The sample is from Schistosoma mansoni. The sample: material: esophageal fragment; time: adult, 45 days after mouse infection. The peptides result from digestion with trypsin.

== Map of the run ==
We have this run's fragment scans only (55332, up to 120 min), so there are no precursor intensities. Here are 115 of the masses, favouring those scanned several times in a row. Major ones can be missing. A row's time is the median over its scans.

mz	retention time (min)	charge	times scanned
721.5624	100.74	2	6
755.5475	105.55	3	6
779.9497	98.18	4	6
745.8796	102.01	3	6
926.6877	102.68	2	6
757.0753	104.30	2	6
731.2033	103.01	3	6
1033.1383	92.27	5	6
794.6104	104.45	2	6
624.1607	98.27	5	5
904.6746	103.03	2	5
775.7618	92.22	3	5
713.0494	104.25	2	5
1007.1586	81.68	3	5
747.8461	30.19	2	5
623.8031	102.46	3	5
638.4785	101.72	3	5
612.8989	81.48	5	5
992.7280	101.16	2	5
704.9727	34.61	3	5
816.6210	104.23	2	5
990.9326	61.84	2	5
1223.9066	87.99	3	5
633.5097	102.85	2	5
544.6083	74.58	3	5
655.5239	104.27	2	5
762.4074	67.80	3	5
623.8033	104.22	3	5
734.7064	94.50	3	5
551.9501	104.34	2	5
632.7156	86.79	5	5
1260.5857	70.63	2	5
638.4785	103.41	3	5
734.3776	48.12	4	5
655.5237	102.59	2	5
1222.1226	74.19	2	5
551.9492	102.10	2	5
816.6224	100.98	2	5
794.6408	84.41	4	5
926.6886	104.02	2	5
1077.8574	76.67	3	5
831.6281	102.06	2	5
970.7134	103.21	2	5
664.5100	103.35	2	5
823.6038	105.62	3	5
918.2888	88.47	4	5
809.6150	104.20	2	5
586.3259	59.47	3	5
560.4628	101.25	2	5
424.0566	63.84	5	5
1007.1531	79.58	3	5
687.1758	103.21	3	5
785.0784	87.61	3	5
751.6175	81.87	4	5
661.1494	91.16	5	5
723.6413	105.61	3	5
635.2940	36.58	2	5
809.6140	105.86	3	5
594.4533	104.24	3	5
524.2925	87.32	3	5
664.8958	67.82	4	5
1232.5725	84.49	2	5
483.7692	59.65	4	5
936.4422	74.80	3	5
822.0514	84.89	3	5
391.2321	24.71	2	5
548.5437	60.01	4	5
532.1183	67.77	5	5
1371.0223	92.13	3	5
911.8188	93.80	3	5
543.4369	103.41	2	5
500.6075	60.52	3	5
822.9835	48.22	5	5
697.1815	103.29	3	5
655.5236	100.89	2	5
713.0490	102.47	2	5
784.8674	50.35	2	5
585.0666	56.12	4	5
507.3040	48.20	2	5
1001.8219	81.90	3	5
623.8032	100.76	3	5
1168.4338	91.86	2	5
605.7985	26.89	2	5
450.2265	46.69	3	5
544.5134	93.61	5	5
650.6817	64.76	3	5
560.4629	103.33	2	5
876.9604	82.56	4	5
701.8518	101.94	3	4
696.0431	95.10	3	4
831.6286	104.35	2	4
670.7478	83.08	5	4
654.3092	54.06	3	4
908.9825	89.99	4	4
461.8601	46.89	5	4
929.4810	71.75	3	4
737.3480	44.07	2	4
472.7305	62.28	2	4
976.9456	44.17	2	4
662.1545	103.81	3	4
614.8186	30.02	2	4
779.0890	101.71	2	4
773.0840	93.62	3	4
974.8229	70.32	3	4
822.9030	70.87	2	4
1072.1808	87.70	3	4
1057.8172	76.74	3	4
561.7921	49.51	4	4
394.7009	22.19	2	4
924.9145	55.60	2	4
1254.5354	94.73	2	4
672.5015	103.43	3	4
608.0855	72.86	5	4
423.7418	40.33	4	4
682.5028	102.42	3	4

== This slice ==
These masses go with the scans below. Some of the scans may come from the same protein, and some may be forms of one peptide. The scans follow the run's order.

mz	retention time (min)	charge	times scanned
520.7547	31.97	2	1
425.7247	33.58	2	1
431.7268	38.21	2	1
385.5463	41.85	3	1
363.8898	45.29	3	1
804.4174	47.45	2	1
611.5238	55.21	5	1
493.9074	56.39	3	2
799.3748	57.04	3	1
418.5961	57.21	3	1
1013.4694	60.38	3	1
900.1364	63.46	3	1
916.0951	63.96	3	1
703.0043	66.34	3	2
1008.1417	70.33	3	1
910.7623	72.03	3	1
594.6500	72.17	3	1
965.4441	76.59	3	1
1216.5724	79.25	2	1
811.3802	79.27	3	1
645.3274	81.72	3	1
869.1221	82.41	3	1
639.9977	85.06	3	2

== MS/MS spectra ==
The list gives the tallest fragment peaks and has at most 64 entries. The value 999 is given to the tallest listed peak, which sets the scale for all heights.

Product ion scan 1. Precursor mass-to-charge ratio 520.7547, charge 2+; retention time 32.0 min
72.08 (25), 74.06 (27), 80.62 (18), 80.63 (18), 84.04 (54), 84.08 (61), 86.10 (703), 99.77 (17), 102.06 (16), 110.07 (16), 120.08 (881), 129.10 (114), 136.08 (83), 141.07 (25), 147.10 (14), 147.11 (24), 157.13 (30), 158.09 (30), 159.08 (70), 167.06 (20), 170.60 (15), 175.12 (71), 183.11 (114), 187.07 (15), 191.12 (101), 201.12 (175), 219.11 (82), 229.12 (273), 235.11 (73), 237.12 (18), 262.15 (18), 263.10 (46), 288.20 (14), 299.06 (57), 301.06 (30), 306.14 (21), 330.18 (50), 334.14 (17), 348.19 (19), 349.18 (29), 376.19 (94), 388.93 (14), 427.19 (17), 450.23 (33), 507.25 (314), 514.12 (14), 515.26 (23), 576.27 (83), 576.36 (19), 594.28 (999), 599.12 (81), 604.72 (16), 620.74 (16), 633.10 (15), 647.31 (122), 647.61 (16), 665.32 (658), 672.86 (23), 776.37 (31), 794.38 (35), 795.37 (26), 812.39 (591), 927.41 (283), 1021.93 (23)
Best hit: LDFASGTSSR (0.99)
From: Glycerol-3-phosphate dehydrogenase (A0A3Q0KKE9)
Peak identities: 74.06: immonium T; 86.10: immonium L/I; 120.08: immonium F; 141.07: int(AS-H2O); 158.09: y1-NH3; 159.08: int(AS); 175.12: y1; 191.12: int(FA-CO); 201.12: a2; 219.11: int(FA); 229.12: b2; 235.11: int(DF-CO); 262.15: y2; 263.10: int(DF); 306.14: int(FAS); 334.14: int(DFA); 348.19: a3; 349.18: y3; 376.19: b3; 450.23: y4; 507.25: y5; 576.27: y6-H2O; 594.28: y6; 647.31: y7-H2O; 665.32: y7; 794.38: y8-H2O; 812.39: y8; 927.41: y9

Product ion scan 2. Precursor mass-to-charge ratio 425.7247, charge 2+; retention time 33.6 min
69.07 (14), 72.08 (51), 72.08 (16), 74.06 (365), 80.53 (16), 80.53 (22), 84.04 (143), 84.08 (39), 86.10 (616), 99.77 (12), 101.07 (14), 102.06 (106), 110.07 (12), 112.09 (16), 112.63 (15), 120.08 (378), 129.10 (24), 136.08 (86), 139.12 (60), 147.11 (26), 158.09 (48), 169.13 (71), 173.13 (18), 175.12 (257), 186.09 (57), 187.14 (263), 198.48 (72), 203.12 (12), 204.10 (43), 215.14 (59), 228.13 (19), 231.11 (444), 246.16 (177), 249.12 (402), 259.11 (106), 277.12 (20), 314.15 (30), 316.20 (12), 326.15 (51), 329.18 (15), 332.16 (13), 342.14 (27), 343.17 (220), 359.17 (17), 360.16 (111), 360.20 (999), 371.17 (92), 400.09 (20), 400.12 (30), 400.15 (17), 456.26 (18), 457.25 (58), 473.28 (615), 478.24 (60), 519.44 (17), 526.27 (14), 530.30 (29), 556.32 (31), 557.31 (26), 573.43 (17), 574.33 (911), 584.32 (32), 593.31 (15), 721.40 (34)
Best hit: EFTINAR (0.99)
From: Glycerol-3-phosphate dehydrogenase (A0A3Q0KKE9)
Peak identities: 74.06: immonium T; 84.04: immonium E-H2O; 86.10: immonium L/I; 102.06: a1; 112.09: immonium R-NH3; 120.08: immonium F; 158.09: y1-NH3; 175.12: y1; 187.14: int(TI-CO); 215.14: int(TI); 228.13: int(IN); 246.16: y2; 249.12: a2; 259.11: b2-H2O; 277.12: b2; 329.18: int(TIN); 343.17: y3-NH3; 360.16: b3-H2O; 360.20: y3; 456.26: y4-NH3; 473.28: y4; 556.32: y5-H2O; 557.31: y5-NH3; 574.33: y5; 721.40: y6

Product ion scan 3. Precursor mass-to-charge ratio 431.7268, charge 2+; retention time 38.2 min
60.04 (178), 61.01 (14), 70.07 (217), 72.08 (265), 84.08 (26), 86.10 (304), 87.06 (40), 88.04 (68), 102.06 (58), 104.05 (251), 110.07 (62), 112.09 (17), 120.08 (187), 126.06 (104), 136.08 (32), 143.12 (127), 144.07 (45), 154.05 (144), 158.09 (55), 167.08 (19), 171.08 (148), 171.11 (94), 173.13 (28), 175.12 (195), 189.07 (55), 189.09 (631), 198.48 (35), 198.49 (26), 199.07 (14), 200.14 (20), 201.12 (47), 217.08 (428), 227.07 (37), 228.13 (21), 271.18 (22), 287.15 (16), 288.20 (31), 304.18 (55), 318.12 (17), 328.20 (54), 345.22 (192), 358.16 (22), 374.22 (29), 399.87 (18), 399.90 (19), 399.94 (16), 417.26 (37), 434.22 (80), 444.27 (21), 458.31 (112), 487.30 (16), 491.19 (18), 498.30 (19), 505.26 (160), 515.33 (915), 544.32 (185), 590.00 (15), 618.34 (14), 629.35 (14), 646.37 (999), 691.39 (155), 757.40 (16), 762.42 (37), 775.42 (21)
Best hit: SEMGLGLR (0.99)
From: Glycerol-3-phosphate dehydrogenase (A0A3Q0KKE9)
Peak identities: 60.04: a1; 86.10: immonium L/I; 102.06: immonium E; 104.05: immonium M; 112.09: immonium R-NH3; 158.09: y1-NH3; 175.12: y1; 189.07: int(MG); 189.09: a2; 199.07: b2-H2O; 217.08: b2; 228.13: int(GLG); 271.18: y2-NH3; 288.20: y2; 328.20: y3-NH3; 345.22: y3; 458.31: y4; 498.30: y5-NH3; 515.33: y5; 629.35: y6-NH3; 646.37: y6; 757.40: y7-H2O; 775.42: y7
Probably mixed in: VAFGLAQR [z=2] - 171.11: b2; 374.22: y3; 487.30: y4; 544.32: y5; 691.39: y6; 762.42: y7

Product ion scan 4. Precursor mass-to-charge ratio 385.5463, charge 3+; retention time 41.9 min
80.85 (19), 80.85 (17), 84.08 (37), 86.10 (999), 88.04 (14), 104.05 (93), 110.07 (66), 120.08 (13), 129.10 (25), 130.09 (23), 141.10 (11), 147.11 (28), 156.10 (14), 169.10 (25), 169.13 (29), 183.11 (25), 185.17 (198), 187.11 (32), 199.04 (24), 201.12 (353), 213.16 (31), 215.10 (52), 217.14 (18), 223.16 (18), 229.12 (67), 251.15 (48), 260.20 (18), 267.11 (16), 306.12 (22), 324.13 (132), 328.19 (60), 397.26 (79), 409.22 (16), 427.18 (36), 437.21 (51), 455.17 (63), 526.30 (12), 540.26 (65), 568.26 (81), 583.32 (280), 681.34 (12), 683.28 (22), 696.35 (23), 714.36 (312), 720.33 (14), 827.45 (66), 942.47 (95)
Best hit: IVDLMGEHLK (0.99)
From: Glycerol-3-phosphate dehydrogenase (A0A3Q0KKE9)
Peak identities: 84.08: immonium K-NH3; 86.10: immonium L/I; 88.04: immonium D; 104.05: immonium M; 110.07: immonium H; 129.10: y1-H2O; 130.09: y1-NH3; 147.11: y1; 185.17: a2; 187.11: int(VD-CO); 201.12: int(DL-CO); 213.16: b2; 215.10: int(VD); 223.16: int(HL-CO); 229.12: int(DL); 251.15: int(HL); 260.20: y2; 267.11: int(EH); 306.12: int(GEH-H2O); 324.13: int(GEH); 328.19: b3; 397.26: y3; 437.21: int(GEHL); 455.17: int(MGEH); 526.30: y4; 583.32: y5; 696.35: y6-H2O; 714.36: y6; 827.45: y7; 942.47: y8

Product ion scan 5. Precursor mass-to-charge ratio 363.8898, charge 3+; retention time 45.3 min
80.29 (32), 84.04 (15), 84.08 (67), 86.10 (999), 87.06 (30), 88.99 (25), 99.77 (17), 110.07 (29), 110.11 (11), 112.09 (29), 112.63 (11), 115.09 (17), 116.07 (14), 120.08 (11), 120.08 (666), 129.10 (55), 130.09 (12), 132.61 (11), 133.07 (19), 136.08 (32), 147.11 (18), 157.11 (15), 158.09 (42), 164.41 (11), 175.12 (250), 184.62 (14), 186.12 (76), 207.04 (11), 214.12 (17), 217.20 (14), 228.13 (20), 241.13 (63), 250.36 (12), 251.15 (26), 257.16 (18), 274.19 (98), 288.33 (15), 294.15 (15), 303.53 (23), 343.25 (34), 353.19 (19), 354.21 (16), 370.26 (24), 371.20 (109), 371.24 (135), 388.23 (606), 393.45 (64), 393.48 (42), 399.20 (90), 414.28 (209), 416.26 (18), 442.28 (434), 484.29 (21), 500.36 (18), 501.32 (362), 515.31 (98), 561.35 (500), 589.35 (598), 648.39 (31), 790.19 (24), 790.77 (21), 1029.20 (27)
Best hit: TRLAFLNVR (0.99)
From: Glycerol-3-phosphate dehydrogenase (A0A3Q0KKE9)
Peak identities: 86.10: immonium L/I; 87.06: immonium N; 112.09: immonium R-NH3; 120.08: immonium F; 157.11: y1-H2O; 158.09: y1-NH3; 175.12: y1; 186.12: b3²⁺; 214.12: int(NV); 228.13: int(LN); 241.13: b2-NH3; 257.16: y2-NH3; 274.19: y2; 343.25: a3; 354.21: b3-NH3; 371.20: y3-NH3; 371.24: b3; 388.23: y3; 414.28: a4; 442.28: b4; 484.29: y4-NH3; 501.32: y4; 561.35: a5; 589.35: b5; 648.39: y5

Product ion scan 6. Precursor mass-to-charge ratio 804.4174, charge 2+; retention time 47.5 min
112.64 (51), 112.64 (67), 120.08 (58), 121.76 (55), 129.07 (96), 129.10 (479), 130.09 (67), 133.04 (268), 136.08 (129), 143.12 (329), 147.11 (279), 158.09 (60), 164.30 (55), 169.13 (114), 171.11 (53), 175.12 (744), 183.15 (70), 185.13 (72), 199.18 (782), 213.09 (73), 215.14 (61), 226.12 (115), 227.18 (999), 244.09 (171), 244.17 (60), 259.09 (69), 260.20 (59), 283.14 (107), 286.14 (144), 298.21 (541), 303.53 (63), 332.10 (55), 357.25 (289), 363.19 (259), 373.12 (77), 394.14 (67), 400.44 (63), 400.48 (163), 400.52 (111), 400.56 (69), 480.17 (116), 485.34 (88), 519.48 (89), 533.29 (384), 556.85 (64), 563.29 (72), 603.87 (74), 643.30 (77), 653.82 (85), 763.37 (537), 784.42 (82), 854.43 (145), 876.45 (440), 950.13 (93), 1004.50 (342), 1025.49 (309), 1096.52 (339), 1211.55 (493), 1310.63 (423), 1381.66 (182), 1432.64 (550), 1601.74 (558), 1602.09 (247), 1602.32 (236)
Best hit: LLAVDAGNTGYGISEK (0.99)
From: Putative alpha-amylase (A0A3Q0KEK4)
Peak identities: 129.10: y1-H2O; 130.09: y1-NH3; 136.08: immonium Y; 147.11: y1; 199.18: a2; 227.18: b2; 244.09: int(DAG); 286.14: int(AVD); 298.21: b3; 363.19: y3; 533.29: y5; 854.43: y8; 1025.49: y10; 1096.52: y11; 1211.55: y12; 1310.63: y13; 1381.66: y14

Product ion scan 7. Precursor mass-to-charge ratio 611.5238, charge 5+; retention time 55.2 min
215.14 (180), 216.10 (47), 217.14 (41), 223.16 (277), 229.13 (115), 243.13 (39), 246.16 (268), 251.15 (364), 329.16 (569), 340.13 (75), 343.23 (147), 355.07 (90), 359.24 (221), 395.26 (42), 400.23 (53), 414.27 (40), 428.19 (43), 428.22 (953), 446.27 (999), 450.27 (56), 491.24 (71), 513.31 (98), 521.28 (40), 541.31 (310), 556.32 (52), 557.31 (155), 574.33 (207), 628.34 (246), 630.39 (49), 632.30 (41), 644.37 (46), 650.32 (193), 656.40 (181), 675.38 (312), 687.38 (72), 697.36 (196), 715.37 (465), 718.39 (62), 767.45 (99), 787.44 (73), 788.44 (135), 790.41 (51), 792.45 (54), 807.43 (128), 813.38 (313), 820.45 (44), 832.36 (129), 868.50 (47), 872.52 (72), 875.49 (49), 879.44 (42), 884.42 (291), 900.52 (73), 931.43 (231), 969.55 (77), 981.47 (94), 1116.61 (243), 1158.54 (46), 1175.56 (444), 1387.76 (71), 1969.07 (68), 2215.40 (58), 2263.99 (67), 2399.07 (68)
Best hit: RGDVLSSWAGIRPLVRDPNSSDTQSIAR (0.90)
From: Glycerol-3-phosphate dehydrogenase (A0A3Q0KKE9)
Peak identities: 216.10: int(QS); 229.13: y2-NH3; 246.16: y2; 329.16: b3; 359.24: y3; 400.23: a4; 428.22: b4; 446.27: y4; 513.31: a5; 541.31: b5; 556.32: y5-H2O; 557.31: y5-NH3; 574.33: y5; 628.34: b6; 675.38: y6; 687.38: a7; 697.36: b7-H2O; 715.37: b7; 718.39: y20³⁺; 790.41: y7; 884.42: b8-NH3; 1158.54: y11-NH3; 1175.56: y11

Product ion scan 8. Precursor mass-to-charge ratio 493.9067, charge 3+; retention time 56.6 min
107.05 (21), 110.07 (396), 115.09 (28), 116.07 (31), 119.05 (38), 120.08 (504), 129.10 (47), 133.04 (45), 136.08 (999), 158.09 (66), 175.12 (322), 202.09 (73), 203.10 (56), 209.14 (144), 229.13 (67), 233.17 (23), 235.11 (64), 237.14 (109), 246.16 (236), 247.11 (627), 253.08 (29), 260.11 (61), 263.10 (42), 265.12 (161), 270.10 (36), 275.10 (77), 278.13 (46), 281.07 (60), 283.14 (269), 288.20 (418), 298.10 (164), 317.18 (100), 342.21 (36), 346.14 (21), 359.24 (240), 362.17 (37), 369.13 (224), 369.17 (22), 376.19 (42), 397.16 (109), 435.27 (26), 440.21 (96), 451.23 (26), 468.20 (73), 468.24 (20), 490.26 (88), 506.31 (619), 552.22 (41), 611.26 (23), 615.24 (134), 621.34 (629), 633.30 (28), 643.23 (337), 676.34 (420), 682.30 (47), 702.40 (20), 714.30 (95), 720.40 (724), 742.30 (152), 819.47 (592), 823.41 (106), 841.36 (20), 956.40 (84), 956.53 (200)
Best hit: EYAC[Carbamidomethyl]HVVDFLAR (0.99)
From: Glycerol-3-phosphate dehydrogenase (A0A3Q0KKE9)
Peak identities: 110.07: immonium H; 120.08: immonium F; 133.04: immonium C(cam); 136.08: immonium Y; 158.09: y1-NH3; 175.12: y1; 209.14: int(HV-CO); 229.13: y2-NH3; 235.11: int(YA); 237.14: int(HV); 246.16: y2; 263.10: int(DF); 265.12: a2; 270.10: int(C[Carbamidomethyl]H-CO); 275.10: b2-H2O; 298.10: int(C[Carbamidomethyl]H); 342.21: y3-NH3; 346.14: b3-H2O; 359.24: y3; 362.17: int(VDF); 369.13: int(AC[Carbamidomethyl]H); 376.19: int(DFL); 397.16: int(C[Carbamidomethyl]HV); 451.23: int(HVVD); 468.20: int(AC[Carbamidomethyl]HV); 506.31: y4; 621.34: y5; 643.23: b5-H2O; 702.40: y6-H2O; 720.40: y6; 742.30: b6-H2O; 819.47: y7; 841.36: b7-H2O; 956.40: b8-H2O; 956.53: y8

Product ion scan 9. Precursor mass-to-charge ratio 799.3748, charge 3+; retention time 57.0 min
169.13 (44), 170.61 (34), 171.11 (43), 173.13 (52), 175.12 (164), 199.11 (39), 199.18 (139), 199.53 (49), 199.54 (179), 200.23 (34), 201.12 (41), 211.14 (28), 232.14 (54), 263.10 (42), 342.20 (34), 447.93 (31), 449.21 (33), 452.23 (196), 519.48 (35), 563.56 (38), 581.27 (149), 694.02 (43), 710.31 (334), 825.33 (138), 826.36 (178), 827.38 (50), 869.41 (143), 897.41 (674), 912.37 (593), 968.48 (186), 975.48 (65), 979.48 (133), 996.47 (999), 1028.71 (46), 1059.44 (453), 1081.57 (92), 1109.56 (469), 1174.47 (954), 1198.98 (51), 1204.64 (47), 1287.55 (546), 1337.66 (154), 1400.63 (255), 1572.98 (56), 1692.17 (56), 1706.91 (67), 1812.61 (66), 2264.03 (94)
Best hit: ERPEEANAVLIDFSDEEGYGR (0.99)
From: Putative splicing factor 3a (A0A3Q0KBM9)
Peak identities: 171.11: int(AV); 175.12: y1; 232.14: y2; 263.10: int(DF); 342.20: int(LID); 449.21: b8²⁺; 452.23: y4; 581.27: y5; 710.31: y6; 825.33: y7; 826.36: b7; 869.41: y16-H2O²⁺; 897.41: b8; 912.37: y8; 968.48: a9; 996.47: b9; 1059.44: y9; 1081.57: a10; 1109.56: b10; 1174.47: y10; 1204.64: b11-H2O; 1287.55: y11; 1337.66: b12; 1400.63: y12

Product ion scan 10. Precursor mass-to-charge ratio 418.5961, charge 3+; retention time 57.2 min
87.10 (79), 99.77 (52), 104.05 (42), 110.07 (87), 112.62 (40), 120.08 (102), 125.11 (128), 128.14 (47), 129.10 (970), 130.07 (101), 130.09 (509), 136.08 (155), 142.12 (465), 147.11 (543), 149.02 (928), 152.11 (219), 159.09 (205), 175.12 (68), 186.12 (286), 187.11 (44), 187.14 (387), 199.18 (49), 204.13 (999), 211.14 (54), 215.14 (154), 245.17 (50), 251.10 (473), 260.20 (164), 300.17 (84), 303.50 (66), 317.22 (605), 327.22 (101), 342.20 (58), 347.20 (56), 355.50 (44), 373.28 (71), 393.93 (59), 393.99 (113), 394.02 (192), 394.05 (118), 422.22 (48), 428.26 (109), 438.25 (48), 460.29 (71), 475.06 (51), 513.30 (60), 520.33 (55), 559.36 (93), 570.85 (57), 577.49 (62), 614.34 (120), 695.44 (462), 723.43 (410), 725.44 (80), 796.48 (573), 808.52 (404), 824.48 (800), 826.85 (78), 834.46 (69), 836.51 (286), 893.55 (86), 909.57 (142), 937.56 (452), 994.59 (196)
Best hit: LTGLRWPILGK (0.99)
From: Glycerol-3-phosphate dehydrogenase (A0A3Q0KKE9)
Peak identities: 129.10: y1-H2O; 130.09: y1-NH3; 147.11: y1; 159.09: immonium W; 186.12: y2-H2O; 187.11: y2-NH3; 187.14: a2; 204.13: y2; 215.14: b2; 317.22: y3; 327.22: int(GLR); 428.26: int(TGLR); 513.30: int(GLRW); 520.33: y9²⁺; 570.85: y10²⁺; 796.48: a7; 824.48: b7; 909.57: a8; 937.56: b8

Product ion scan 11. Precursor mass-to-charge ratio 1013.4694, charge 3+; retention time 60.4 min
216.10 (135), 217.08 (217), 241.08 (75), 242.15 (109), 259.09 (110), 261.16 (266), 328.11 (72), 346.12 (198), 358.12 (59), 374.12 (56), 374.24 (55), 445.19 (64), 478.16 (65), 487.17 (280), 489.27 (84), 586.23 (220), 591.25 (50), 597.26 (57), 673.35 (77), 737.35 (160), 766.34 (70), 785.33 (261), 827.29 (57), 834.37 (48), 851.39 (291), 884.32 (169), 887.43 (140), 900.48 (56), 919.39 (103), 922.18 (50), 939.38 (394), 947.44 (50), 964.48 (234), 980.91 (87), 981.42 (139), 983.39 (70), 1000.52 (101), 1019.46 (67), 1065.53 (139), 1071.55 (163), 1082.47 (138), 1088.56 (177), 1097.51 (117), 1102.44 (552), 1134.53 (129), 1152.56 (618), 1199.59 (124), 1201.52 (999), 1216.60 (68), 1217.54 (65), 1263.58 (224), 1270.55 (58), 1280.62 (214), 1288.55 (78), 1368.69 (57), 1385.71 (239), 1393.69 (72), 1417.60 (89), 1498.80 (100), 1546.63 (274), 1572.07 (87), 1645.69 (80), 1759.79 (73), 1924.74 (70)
Best hit: KFC[Carbamidomethyl]TESGEYVSEEVLQSTLNTM[Oxidation]DINK (0.99)
From: Glycerol-3-phosphate dehydrogenase (A0A3Q0KKE9)
Peak identities: 216.10: int(QS); 217.08: int(ES); 241.08: int(EE-H2O); 242.15: int(LQ); 259.09: int(EE); 261.16: y2; 328.11: int(SEE-H2O); 346.12: int(SEE); 374.24: y3; 445.19: int(VSEE); 478.16: int(C[Carbamidomethyl]TES); 489.27: y4; 673.35: y6-CH4SO; 737.35: y6; 834.37: y7-NH3; 851.39: y7; 900.48: y8-CH4SO; 939.38: b8; 947.44: y8-NH3; 964.48: y8; 1065.53: y9; 1088.56: y10-CH4SO; 1102.44: b9; 1134.53: y10-H2O; 1152.56: y10; 1201.52: b10; 1263.58: y11-NH3; 1270.55: b11-H2O; 1280.62: y11; 1288.55: b11; 1393.69: y12; 1417.60: b12; 1546.63: b13; 1645.69: b14

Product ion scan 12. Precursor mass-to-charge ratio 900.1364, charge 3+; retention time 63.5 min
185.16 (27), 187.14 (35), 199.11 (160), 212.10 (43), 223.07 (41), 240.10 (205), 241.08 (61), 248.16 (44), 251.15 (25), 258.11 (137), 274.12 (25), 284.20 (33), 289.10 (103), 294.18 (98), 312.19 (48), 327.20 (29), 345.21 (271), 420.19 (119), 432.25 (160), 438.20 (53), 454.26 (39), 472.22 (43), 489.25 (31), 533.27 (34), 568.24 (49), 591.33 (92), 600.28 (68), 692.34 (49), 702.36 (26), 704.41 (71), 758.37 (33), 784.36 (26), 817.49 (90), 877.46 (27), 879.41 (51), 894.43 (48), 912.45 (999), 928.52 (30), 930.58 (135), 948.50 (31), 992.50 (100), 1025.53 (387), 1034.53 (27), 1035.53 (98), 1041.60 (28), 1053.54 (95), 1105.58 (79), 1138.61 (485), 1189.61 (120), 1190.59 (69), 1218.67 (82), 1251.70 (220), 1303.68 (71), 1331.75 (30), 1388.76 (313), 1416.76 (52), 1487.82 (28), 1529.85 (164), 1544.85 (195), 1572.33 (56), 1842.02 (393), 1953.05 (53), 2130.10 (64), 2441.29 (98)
Best hit: EQPTIC[Carbamidomethyl]QPSLGVHIILPGYYSPTK (0.99)
From: Glycerol-3-phosphate dehydrogenase (A0A3Q0KKE9)
Peak identities: 199.11: int(PT); 240.10: b2-H2O; 241.08: b2-NH3; 248.16: y2; 251.15: int(HI); 258.11: b2; 274.12: int(IC[Carbamidomethyl]); 289.10: int(C[Carbamidomethyl]Q); 294.18: int(PTI-H2O); 312.19: int(PTI); 327.20: y3-H2O; 345.21: y3; 432.25: y4; 438.20: b4-H2O; 454.26: int(PSLGV); 472.22: int(PTIC[Carbamidomethyl]); 568.24: int(PGYYS); 591.33: int(PSLGVH); 600.28: int(PTIC[Carbamidomethyl]Q); 758.37: y6; 894.43: y8-H2O; 912.45: y8; 1025.53: y9; 1138.61: y10; 1251.70: y11; 1388.76: y12; 1487.82: y13; 1544.85: y14; 1842.02: y17; 1953.05: y18-NH3; 2130.10: y19; 2441.29: y22

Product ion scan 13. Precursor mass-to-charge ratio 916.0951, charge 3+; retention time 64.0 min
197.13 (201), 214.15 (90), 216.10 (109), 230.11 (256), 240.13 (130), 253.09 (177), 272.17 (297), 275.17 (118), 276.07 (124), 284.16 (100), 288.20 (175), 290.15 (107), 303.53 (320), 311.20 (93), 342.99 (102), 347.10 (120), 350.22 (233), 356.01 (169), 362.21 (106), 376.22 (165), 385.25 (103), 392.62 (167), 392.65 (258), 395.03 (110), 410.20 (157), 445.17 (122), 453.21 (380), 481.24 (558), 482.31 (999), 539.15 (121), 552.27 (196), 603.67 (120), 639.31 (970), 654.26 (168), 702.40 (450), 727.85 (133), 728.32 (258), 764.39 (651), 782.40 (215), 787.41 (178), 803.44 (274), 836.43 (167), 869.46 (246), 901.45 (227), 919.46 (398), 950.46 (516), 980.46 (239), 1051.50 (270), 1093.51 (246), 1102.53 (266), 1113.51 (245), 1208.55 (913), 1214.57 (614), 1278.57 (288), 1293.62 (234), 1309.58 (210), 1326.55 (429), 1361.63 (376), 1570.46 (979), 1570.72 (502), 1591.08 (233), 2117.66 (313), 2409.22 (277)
Best hit: APPTNPSVTNNDIFTYDM[Oxidation]LSVYDR (0.90)
From: Putative alpha-amylase (A0A3Q0KEK4)
Peak identities: 284.16: int(PSV); 290.15: y2; 362.21: int(IFT); 410.20: int(PPTN); 445.17: int(TNND); 453.21: y3; 481.24: b5; 552.27: y4; 639.31: y5; 764.39: b8; 950.46: y8-CH4SO; 1093.51: b11; 1113.51: y9-CH4SO; 1208.55: b12; 1214.57: y10-CH4SO; 1278.57: y10; 1361.63: y11-CH4SO

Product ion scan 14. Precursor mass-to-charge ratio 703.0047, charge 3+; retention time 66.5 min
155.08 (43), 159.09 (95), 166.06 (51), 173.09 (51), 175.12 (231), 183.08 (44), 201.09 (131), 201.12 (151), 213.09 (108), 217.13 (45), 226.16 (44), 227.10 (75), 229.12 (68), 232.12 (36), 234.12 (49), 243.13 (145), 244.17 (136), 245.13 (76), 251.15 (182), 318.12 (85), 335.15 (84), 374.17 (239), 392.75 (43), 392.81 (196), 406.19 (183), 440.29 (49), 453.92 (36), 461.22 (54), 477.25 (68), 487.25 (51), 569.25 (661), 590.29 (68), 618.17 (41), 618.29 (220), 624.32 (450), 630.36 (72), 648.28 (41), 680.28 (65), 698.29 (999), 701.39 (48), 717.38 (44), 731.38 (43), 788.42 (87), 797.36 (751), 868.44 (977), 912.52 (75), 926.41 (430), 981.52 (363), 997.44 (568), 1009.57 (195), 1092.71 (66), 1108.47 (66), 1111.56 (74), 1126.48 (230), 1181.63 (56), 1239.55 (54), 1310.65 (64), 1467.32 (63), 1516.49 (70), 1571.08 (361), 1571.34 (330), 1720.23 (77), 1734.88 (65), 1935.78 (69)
Best hit: LHPEFPFIEAEVEYAC[Carbamidomethyl]R (0.99)
From: Glycerol-3-phosphate dehydrogenase (A0A3Q0KKE9)
Peak identities: 173.09: int(EA-CO); 175.12: y1; 183.08: int(EA-H2O); 201.09: int(EA); 201.12: int(EV-CO); 217.13: int(FP-CO); 227.10: int(PE); 229.12: int(EV); 243.13: int(IE); 245.13: int(FP); 251.15: b2; 318.12: y2-NH3; 335.15: y2; 374.17: int(PEF); 406.19: y3; 477.25: b4; 487.25: int(PFIE); 569.25: y4; 618.29: int(PEFPF); 624.32: b5; 680.28: y5-H2O; 698.29: y5; 797.36: y6; 868.44: b7; 926.41: y7; 981.52: b8; 997.44: y8; 1108.47: y9-H2O; 1126.48: y9; 1310.65: b11

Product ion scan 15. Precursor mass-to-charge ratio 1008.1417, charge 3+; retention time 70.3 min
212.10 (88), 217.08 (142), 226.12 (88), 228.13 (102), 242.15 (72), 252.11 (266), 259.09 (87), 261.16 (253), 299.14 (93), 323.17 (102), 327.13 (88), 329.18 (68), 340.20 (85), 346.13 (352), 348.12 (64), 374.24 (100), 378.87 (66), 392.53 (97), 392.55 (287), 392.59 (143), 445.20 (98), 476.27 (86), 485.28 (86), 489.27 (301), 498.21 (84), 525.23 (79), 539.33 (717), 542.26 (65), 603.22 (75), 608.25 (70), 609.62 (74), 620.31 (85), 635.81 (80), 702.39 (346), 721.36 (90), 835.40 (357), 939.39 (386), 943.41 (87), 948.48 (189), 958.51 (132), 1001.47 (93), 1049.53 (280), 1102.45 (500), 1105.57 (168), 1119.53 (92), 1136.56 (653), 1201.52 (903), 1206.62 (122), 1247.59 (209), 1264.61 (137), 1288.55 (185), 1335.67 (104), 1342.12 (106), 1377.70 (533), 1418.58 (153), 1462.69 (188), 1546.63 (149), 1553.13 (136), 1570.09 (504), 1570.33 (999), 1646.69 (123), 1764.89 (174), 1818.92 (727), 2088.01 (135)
Against scan 11, this peptide measures about 15.98 Da lighter. The peaks in common include scan 11's b8, b9, b10, b11, b13, y2, y3 and y4. Shifted by that mass: scan 11's y6 to 721.36, y7 to 835.40, y8 to 948.48, y9 to 1049.53, y10 to 1136.56.
Best hit: KFC[Carbamidomethyl]TESGEYVSEEVLQSTLNTMDINK (0.99)
From: Glycerol-3-phosphate dehydrogenase (A0A3Q0KKE9)
Peak identities: 217.08: int(ES); 228.13: int(LN); 242.15: int(LQ); 259.09: int(EE); 261.16: y2; 329.18: int(LQS); 346.13: int(SEE); 348.12: int(TMD); 374.24: y3; 445.20: int(VSEE); 489.27: y4; 620.31: y5; 721.36: y6; 835.40: y7; 939.39: b8; 948.48: y8; 1049.53: y9; 1102.45: b9; 1119.53: y10-NH3; 1136.56: y10; 1201.52: b10; 1247.59: y11-NH3; 1264.61: y11; 1288.55: b11; 1377.70: y12; 1546.63: b13

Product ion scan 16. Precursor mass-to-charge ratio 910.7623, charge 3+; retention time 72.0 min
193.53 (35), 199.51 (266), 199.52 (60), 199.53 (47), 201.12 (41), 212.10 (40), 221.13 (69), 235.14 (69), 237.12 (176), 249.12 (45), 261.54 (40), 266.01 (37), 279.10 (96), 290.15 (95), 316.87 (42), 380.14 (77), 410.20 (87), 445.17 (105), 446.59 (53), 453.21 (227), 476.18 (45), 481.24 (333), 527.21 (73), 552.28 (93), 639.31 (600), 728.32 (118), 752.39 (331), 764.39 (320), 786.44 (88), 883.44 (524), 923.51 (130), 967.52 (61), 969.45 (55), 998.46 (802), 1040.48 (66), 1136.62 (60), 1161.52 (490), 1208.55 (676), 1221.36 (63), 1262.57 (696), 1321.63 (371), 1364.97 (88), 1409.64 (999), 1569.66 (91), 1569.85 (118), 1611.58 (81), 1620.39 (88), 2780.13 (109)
Compared with scan 13, this peptide measures about 16.00 Da lighter. Shared peaks include that scan's b5, b8, b12, y2, y3, y4 and y5. Shifted by that mass: that scan's y10 to 1262.57.
Best hit: APPTNPSVTNNDIFTYDMLSVYDR (0.99)
From: Putative alpha-amylase (A0A3Q0KEK4)
Peak identities: 201.12: int(VT); 212.10: int(NP); 221.13: int(FT-CO); 249.12: int(FT); 279.10: int(YD); 290.15: y2; 380.14: int(TYD); 410.20: int(PPTN); 445.17: int(TNND); 453.21: y3; 481.24: b5; 527.21: int(FTYD); 552.28: y4; 639.31: y5; 752.39: y6; 764.39: b8; 883.44: y7; 998.46: y8; 1161.52: y9; 1208.55: b12; 1262.57: y10; 1321.63: b13; 1409.64: y11

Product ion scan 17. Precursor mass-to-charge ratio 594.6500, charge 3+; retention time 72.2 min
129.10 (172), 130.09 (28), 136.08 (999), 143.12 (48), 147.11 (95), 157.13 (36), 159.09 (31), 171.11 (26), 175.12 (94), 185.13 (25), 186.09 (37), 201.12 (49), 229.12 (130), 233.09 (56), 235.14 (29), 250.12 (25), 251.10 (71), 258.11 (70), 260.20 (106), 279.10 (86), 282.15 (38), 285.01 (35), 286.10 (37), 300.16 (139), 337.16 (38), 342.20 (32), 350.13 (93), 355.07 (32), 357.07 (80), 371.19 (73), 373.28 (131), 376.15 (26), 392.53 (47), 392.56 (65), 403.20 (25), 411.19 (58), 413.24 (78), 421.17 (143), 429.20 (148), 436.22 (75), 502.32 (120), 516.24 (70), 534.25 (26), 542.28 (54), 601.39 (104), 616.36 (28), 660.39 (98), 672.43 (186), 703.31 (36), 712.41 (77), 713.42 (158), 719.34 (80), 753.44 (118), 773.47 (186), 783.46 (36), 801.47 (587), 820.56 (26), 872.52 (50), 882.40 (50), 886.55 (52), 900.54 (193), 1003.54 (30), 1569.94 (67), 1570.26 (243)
Best hit: YDAAIANYVEAVEIIK (0.99)
From: Glycerol-3-phosphate dehydrogenase (A0A3Q0KKE9)
Peak identities: 129.10: y1-H2O; 130.09: y1-NH3; 136.08: immonium Y; 143.12: int(AV-CO); 147.11: y1; 157.13: int(AI-CO); 171.11: int(AV); 185.13: int(AI); 186.09: int(AN); 201.12: int(VE-CO); 229.12: int(VE); 251.10: a2; 258.11: int(DAA); 260.20: y2; 279.10: b2; 282.15: int(VEA-H2O); 300.16: int(VEA); 342.20: int(VEI); 350.13: b3; 371.19: int(DAAI); 373.28: y3; 413.24: int(AVEI); 421.17: b4; 429.20: int(EAVE); 502.32: y4; 516.24: b5-H2O; 534.25: b5; 601.39: y5; 672.43: y6; 719.34: b7; 783.46: y7-H2O; 801.47: y7; 882.40: b8; 900.54: y8

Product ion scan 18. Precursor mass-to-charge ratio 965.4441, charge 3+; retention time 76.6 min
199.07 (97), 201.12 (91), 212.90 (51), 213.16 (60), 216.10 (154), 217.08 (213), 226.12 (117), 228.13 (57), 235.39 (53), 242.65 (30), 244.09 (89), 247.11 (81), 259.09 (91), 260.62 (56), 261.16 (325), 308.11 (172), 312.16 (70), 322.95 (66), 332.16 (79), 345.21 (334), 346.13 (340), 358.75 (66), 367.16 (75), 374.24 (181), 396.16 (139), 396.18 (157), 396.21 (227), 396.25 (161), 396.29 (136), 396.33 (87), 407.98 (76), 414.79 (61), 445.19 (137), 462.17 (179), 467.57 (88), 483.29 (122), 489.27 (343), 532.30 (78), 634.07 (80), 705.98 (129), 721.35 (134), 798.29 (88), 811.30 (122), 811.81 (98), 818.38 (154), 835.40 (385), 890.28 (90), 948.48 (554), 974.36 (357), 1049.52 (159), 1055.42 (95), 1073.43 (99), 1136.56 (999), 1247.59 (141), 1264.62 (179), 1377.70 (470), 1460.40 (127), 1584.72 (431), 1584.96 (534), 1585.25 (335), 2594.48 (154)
Compared with scan 15, this peptide measures about 128.09 Da lighter. The peaks in common include that scan's y4, y6, y7, y8, y9, y10, y11 and y12. Moved by the same mass: that scan's b8 to 811.30 (b7 here), b9 to 974.36 (b8 here), b10 to 1073.43 (b9 here).
Best hit: FC[Carbamidomethyl]TESGEYVSEEVLQSTLNTMDINK (0.99)
From: Glycerol-3-phosphate dehydrogenase (A0A3Q0KKE9)
Peak identities: 199.07: int(ES-H2O); 213.16: int(VL); 216.10: int(QS); 217.08: int(ES); 228.13: int(LN); 259.09: int(EE); 261.16: y2; 308.11: b2; 346.13: int(SEE); 374.24: y3; 445.19: int(VSEE); 462.17: int(NTMD); 489.27: y4; 721.35: y6; 811.30: b7; 818.38: y7-NH3; 835.40: y7; 948.48: y8; 974.36: b8; 1049.52: y9; 1055.42: b9-H2O; 1073.43: b9; 1136.56: y10; 1247.59: y11-NH3; 1264.62: y11; 1377.70: y12

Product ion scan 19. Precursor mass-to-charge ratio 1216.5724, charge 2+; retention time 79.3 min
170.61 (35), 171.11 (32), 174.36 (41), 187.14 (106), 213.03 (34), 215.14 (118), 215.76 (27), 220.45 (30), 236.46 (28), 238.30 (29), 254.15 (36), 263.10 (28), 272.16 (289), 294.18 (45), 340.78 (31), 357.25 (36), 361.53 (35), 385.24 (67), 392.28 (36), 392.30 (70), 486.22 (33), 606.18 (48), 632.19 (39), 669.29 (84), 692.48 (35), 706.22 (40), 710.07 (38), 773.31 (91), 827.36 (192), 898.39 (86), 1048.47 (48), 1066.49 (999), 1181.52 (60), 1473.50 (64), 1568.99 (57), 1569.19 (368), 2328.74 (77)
Best hit: TLGLVDDFYNIDPAAGTMEDFK (0.90)
From: Putative alpha-amylase (A0A3Q0KEK4)
Peak identities: 171.11: int(LG); 187.14: a2; 215.14: b2; 254.15: b3-H2O; 263.10: int(DF); 272.16: b3; 294.18: y2; 357.25: a4; 385.24: b4; 669.29: y5; 827.36: y7; 898.39: y8; 1048.47: y10-H2O; 1066.49: y10; 1181.52: y11

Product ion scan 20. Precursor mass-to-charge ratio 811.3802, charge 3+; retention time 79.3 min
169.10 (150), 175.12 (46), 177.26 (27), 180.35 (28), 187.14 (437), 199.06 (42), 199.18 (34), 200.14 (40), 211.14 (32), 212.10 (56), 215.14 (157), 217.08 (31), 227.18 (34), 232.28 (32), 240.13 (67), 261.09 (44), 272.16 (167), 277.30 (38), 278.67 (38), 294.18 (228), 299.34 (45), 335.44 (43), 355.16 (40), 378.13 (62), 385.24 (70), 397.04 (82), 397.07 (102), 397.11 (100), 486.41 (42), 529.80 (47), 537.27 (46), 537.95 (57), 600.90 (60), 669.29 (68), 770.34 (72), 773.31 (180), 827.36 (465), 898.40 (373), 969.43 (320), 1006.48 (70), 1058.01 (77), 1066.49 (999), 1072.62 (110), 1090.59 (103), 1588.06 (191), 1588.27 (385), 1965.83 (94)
Same neutral mass as scan 19, in a different charge state and at about the same time. Shared peaks include scan 19's b2, b3, b4, y2, y5, y7, y8 and y10.
Best hit: TLGLVDDFYNIDPAAGTMEDFK (0.90)
From: Putative alpha-amylase (A0A3Q0KEK4)
Peak identities: 169.10: int(PA); 187.14: a2; 215.14: b2; 240.13: int(PAA); 261.09: int(ME); 272.16: b3; 294.18: y2; 355.16: int(DPAA); 378.13: int(DDF); 385.24: b4; 669.29: y5; 770.34: y6; 827.36: y7; 898.40: y8; 969.43: y9; 1006.48: b9-H2O; 1066.49: y10

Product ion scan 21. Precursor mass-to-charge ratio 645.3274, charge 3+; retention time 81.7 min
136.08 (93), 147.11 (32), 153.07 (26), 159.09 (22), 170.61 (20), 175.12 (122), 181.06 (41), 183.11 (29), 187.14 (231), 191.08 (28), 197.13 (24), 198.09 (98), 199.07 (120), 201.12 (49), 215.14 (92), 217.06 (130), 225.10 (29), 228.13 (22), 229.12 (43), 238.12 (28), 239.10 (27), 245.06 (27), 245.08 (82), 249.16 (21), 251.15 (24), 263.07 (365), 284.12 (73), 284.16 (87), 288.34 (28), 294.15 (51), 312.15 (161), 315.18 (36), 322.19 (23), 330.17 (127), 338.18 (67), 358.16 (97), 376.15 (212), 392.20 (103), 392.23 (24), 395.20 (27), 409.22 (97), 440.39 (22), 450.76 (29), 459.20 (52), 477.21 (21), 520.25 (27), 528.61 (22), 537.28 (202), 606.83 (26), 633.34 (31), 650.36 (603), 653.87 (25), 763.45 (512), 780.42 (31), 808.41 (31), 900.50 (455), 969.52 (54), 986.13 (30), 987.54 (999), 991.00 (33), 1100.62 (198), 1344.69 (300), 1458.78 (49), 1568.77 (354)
Best hit: M[Oxidation]DLTIDEISHLLQSFR (0.99)
From: Glycerol-3-phosphate dehydrogenase (A0A3Q0KKE9)
Peak identities: 175.12: y1; 183.11: int(IS-H2O); 187.14: int(LT-CO); 197.13: int(LT-H2O); 199.07: b2-CH4SO; 201.12: int(IS); 215.14: int(LT); 225.10: int(SH); 229.12: int(DL); 245.06: b2-H2O; 245.08: int(DE); 251.15: int(HL); 263.07: b2; 312.15: b3-CH4SO; 322.19: y2; 330.17: int(DLT); 338.18: int(ISH); 358.16: int(IDE); 376.15: b3; 392.20: y3-NH3; 409.22: y3; 450.76: y7²⁺; 477.21: b4; 520.25: y4-NH3; 537.28: y4; 633.34: y5-NH3; 650.36: y5; 763.45: y6; 900.50: y7; 969.52: y8-H2O; 987.54: y8; 1100.62: y9; 1344.69: y11

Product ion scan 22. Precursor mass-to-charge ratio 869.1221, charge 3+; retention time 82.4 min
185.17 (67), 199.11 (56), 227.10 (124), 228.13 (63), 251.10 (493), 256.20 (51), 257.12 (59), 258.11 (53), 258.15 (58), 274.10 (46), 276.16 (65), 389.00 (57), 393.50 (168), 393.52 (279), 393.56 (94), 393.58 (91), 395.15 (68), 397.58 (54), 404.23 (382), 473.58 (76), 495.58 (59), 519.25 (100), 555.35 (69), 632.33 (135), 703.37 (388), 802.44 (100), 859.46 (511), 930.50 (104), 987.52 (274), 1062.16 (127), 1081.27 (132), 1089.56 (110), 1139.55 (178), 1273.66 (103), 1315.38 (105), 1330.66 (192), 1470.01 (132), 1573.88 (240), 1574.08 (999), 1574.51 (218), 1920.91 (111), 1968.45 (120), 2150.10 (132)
Best hit: MASGELFDVLVIGGGATGAGVALDAASR (0.90)
From: Glycerol-3-phosphate dehydrogenase (A0A3Q0KKE9)
Peak identities: 228.13: int(IGG); 258.11: int(DAA); 274.10: int(SGE); 404.23: y4; 519.25: y5; 632.33: y6; 703.37: y7; 802.44: y8; 859.46: y9; 930.50: y10; 987.52: y11; 1273.66: y15; 1330.66: y16

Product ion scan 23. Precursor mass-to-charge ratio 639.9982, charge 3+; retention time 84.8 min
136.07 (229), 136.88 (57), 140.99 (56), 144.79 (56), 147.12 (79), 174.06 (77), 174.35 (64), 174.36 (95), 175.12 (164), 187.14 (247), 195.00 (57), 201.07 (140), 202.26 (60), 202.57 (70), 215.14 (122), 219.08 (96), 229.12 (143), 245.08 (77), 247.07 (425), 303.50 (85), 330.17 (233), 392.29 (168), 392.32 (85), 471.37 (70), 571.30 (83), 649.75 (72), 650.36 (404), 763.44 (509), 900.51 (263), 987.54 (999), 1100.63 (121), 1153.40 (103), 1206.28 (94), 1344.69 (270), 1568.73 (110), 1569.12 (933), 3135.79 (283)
Against scan 21, this peptide measures about 15.99 Da lighter. Shared peaks include scan 21's y1, y5, y6, y7, y8, y9 and y11. Moved by the same mass: that scan's b2 to 247.07.
Best hit: MDLTIDEISHLLQSFR (0.99)
From: Glycerol-3-phosphate dehydrogenase (A0A3Q0KKE9)
Peak identities: 175.12: y1; 187.14: int(LT-CO); 215.14: int(LT); 219.08: a2; 229.12: int(DL); 245.08: int(DE); 247.07: b2; 330.17: int(DLT); 650.36: y5; 763.44: y6; 900.51: y7; 987.54: y8; 1100.63: y9; 1344.69: y11

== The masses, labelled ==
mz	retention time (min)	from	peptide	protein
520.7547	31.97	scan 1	LDFASGTSSR	Glycerol-3-phosphate dehydrogenase (A0A3Q0KKE9)
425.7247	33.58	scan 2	EFTINAR	Glycerol-3-phosphate dehydrogenase (A0A3Q0KKE9)
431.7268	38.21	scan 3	SEMGLGLR	Glycerol-3-phosphate dehydrogenase (A0A3Q0KKE9)
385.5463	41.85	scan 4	IVDLMGEHLK	Glycerol-3-phosphate dehydrogenase (A0A3Q0KKE9)
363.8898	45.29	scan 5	TRLAFLNVR	Glycerol-3-phosphate dehydrogenase (A0A3Q0KKE9)
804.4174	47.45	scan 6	LLAVDAGNTGYGISEK	Putative alpha-amylase (A0A3Q0KEK4)
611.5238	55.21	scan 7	RGDVLSSWAGIRPLVRDPNSSDTQSIAR	Glycerol-3-phosphate dehydrogenase (A0A3Q0KKE9)
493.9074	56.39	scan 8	EYAC[Carbamidomethyl]HVVDFLAR	Glycerol-3-phosphate dehydrogenase (A0A3Q0KKE9)
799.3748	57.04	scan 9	ERPEEANAVLIDFSDEEGYGR	Putative splicing factor 3a (A0A3Q0KBM9)
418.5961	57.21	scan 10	LTGLRWPILGK	Glycerol-3-phosphate dehydrogenase (A0A3Q0KKE9)
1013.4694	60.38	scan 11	KFC[Carbamidomethyl]TESGEYVSEEVLQSTLNTM[Oxidation]DINK	Glycerol-3-phosphate dehydrogenase (A0A3Q0KKE9)
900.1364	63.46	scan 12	EQPTIC[Carbamidomethyl]QPSLGVHIILPGYYSPTK	Glycerol-3-phosphate dehydrogenase (A0A3Q0KKE9)
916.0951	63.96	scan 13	APPTNPSVTNNDIFTYDM[Oxidation]LSVYDR	Putative alpha-amylase (A0A3Q0KEK4)
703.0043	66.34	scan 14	LHPEFPFIEAEVEYAC[Carbamidomethyl]R	Glycerol-3-phosphate dehydrogenase (A0A3Q0KKE9)
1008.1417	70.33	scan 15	KFC[Carbamidomethyl]TESGEYVSEEVLQSTLNTMDINK	Glycerol-3-phosphate dehydrogenase (A0A3Q0KKE9)
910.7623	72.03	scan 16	APPTNPSVTNNDIFTYDMLSVYDR	Putative alpha-amylase (A0A3Q0KEK4)
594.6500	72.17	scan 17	YDAAIANYVEAVEIIK	Glycerol-3-phosphate dehydrogenase (A0A3Q0KKE9)
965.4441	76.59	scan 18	FC[Carbamidomethyl]TESGEYVSEEVLQSTLNTMDINK	Glycerol-3-phosphate dehydrogenase (A0A3Q0KKE9)
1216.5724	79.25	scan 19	TLGLVDDFYNIDPAAGTMEDFK	Putative alpha-amylase (A0A3Q0KEK4)
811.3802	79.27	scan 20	TLGLVDDFYNIDPAAGTMEDFK	Putative alpha-amylase (A0A3Q0KEK4)
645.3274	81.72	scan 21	M[Oxidation]DLTIDEISHLLQSFR	Glycerol-3-phosphate dehydrogenase (A0A3Q0KKE9)
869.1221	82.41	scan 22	MASGELFDVLVIGGGATGAGVALDAASR	Glycerol-3-phosphate dehydrogenase (A0A3Q0KKE9)
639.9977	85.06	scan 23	MDLTIDEISHLLQSFR	Glycerol-3-phosphate dehydrogenase (A0A3Q0KKE9)

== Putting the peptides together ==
- Scans 1, 2, 3, 4, 5, 7, 8, 10, 11, 12, 14, 15, 17, 18, 21, 22 and 23: 15 peptides of Glycerol-3-phosphate dehydrogenase (A0A3Q0KKE9). These scans cover residues 69-96, 106-115, 244-259, 296-302, 322-345, 409-436, 533-543, 545-573, 575-583, 592-601, 620-627, 634-649 and 666-691 of its 735 residues.
- Scans 6, 13, 16, 19 and 20: 3 peptides of Putative alpha-amylase (A0A3Q0KEK4). These scans cover residues 157-178, 339-354 and 386-409 of its 640 residues.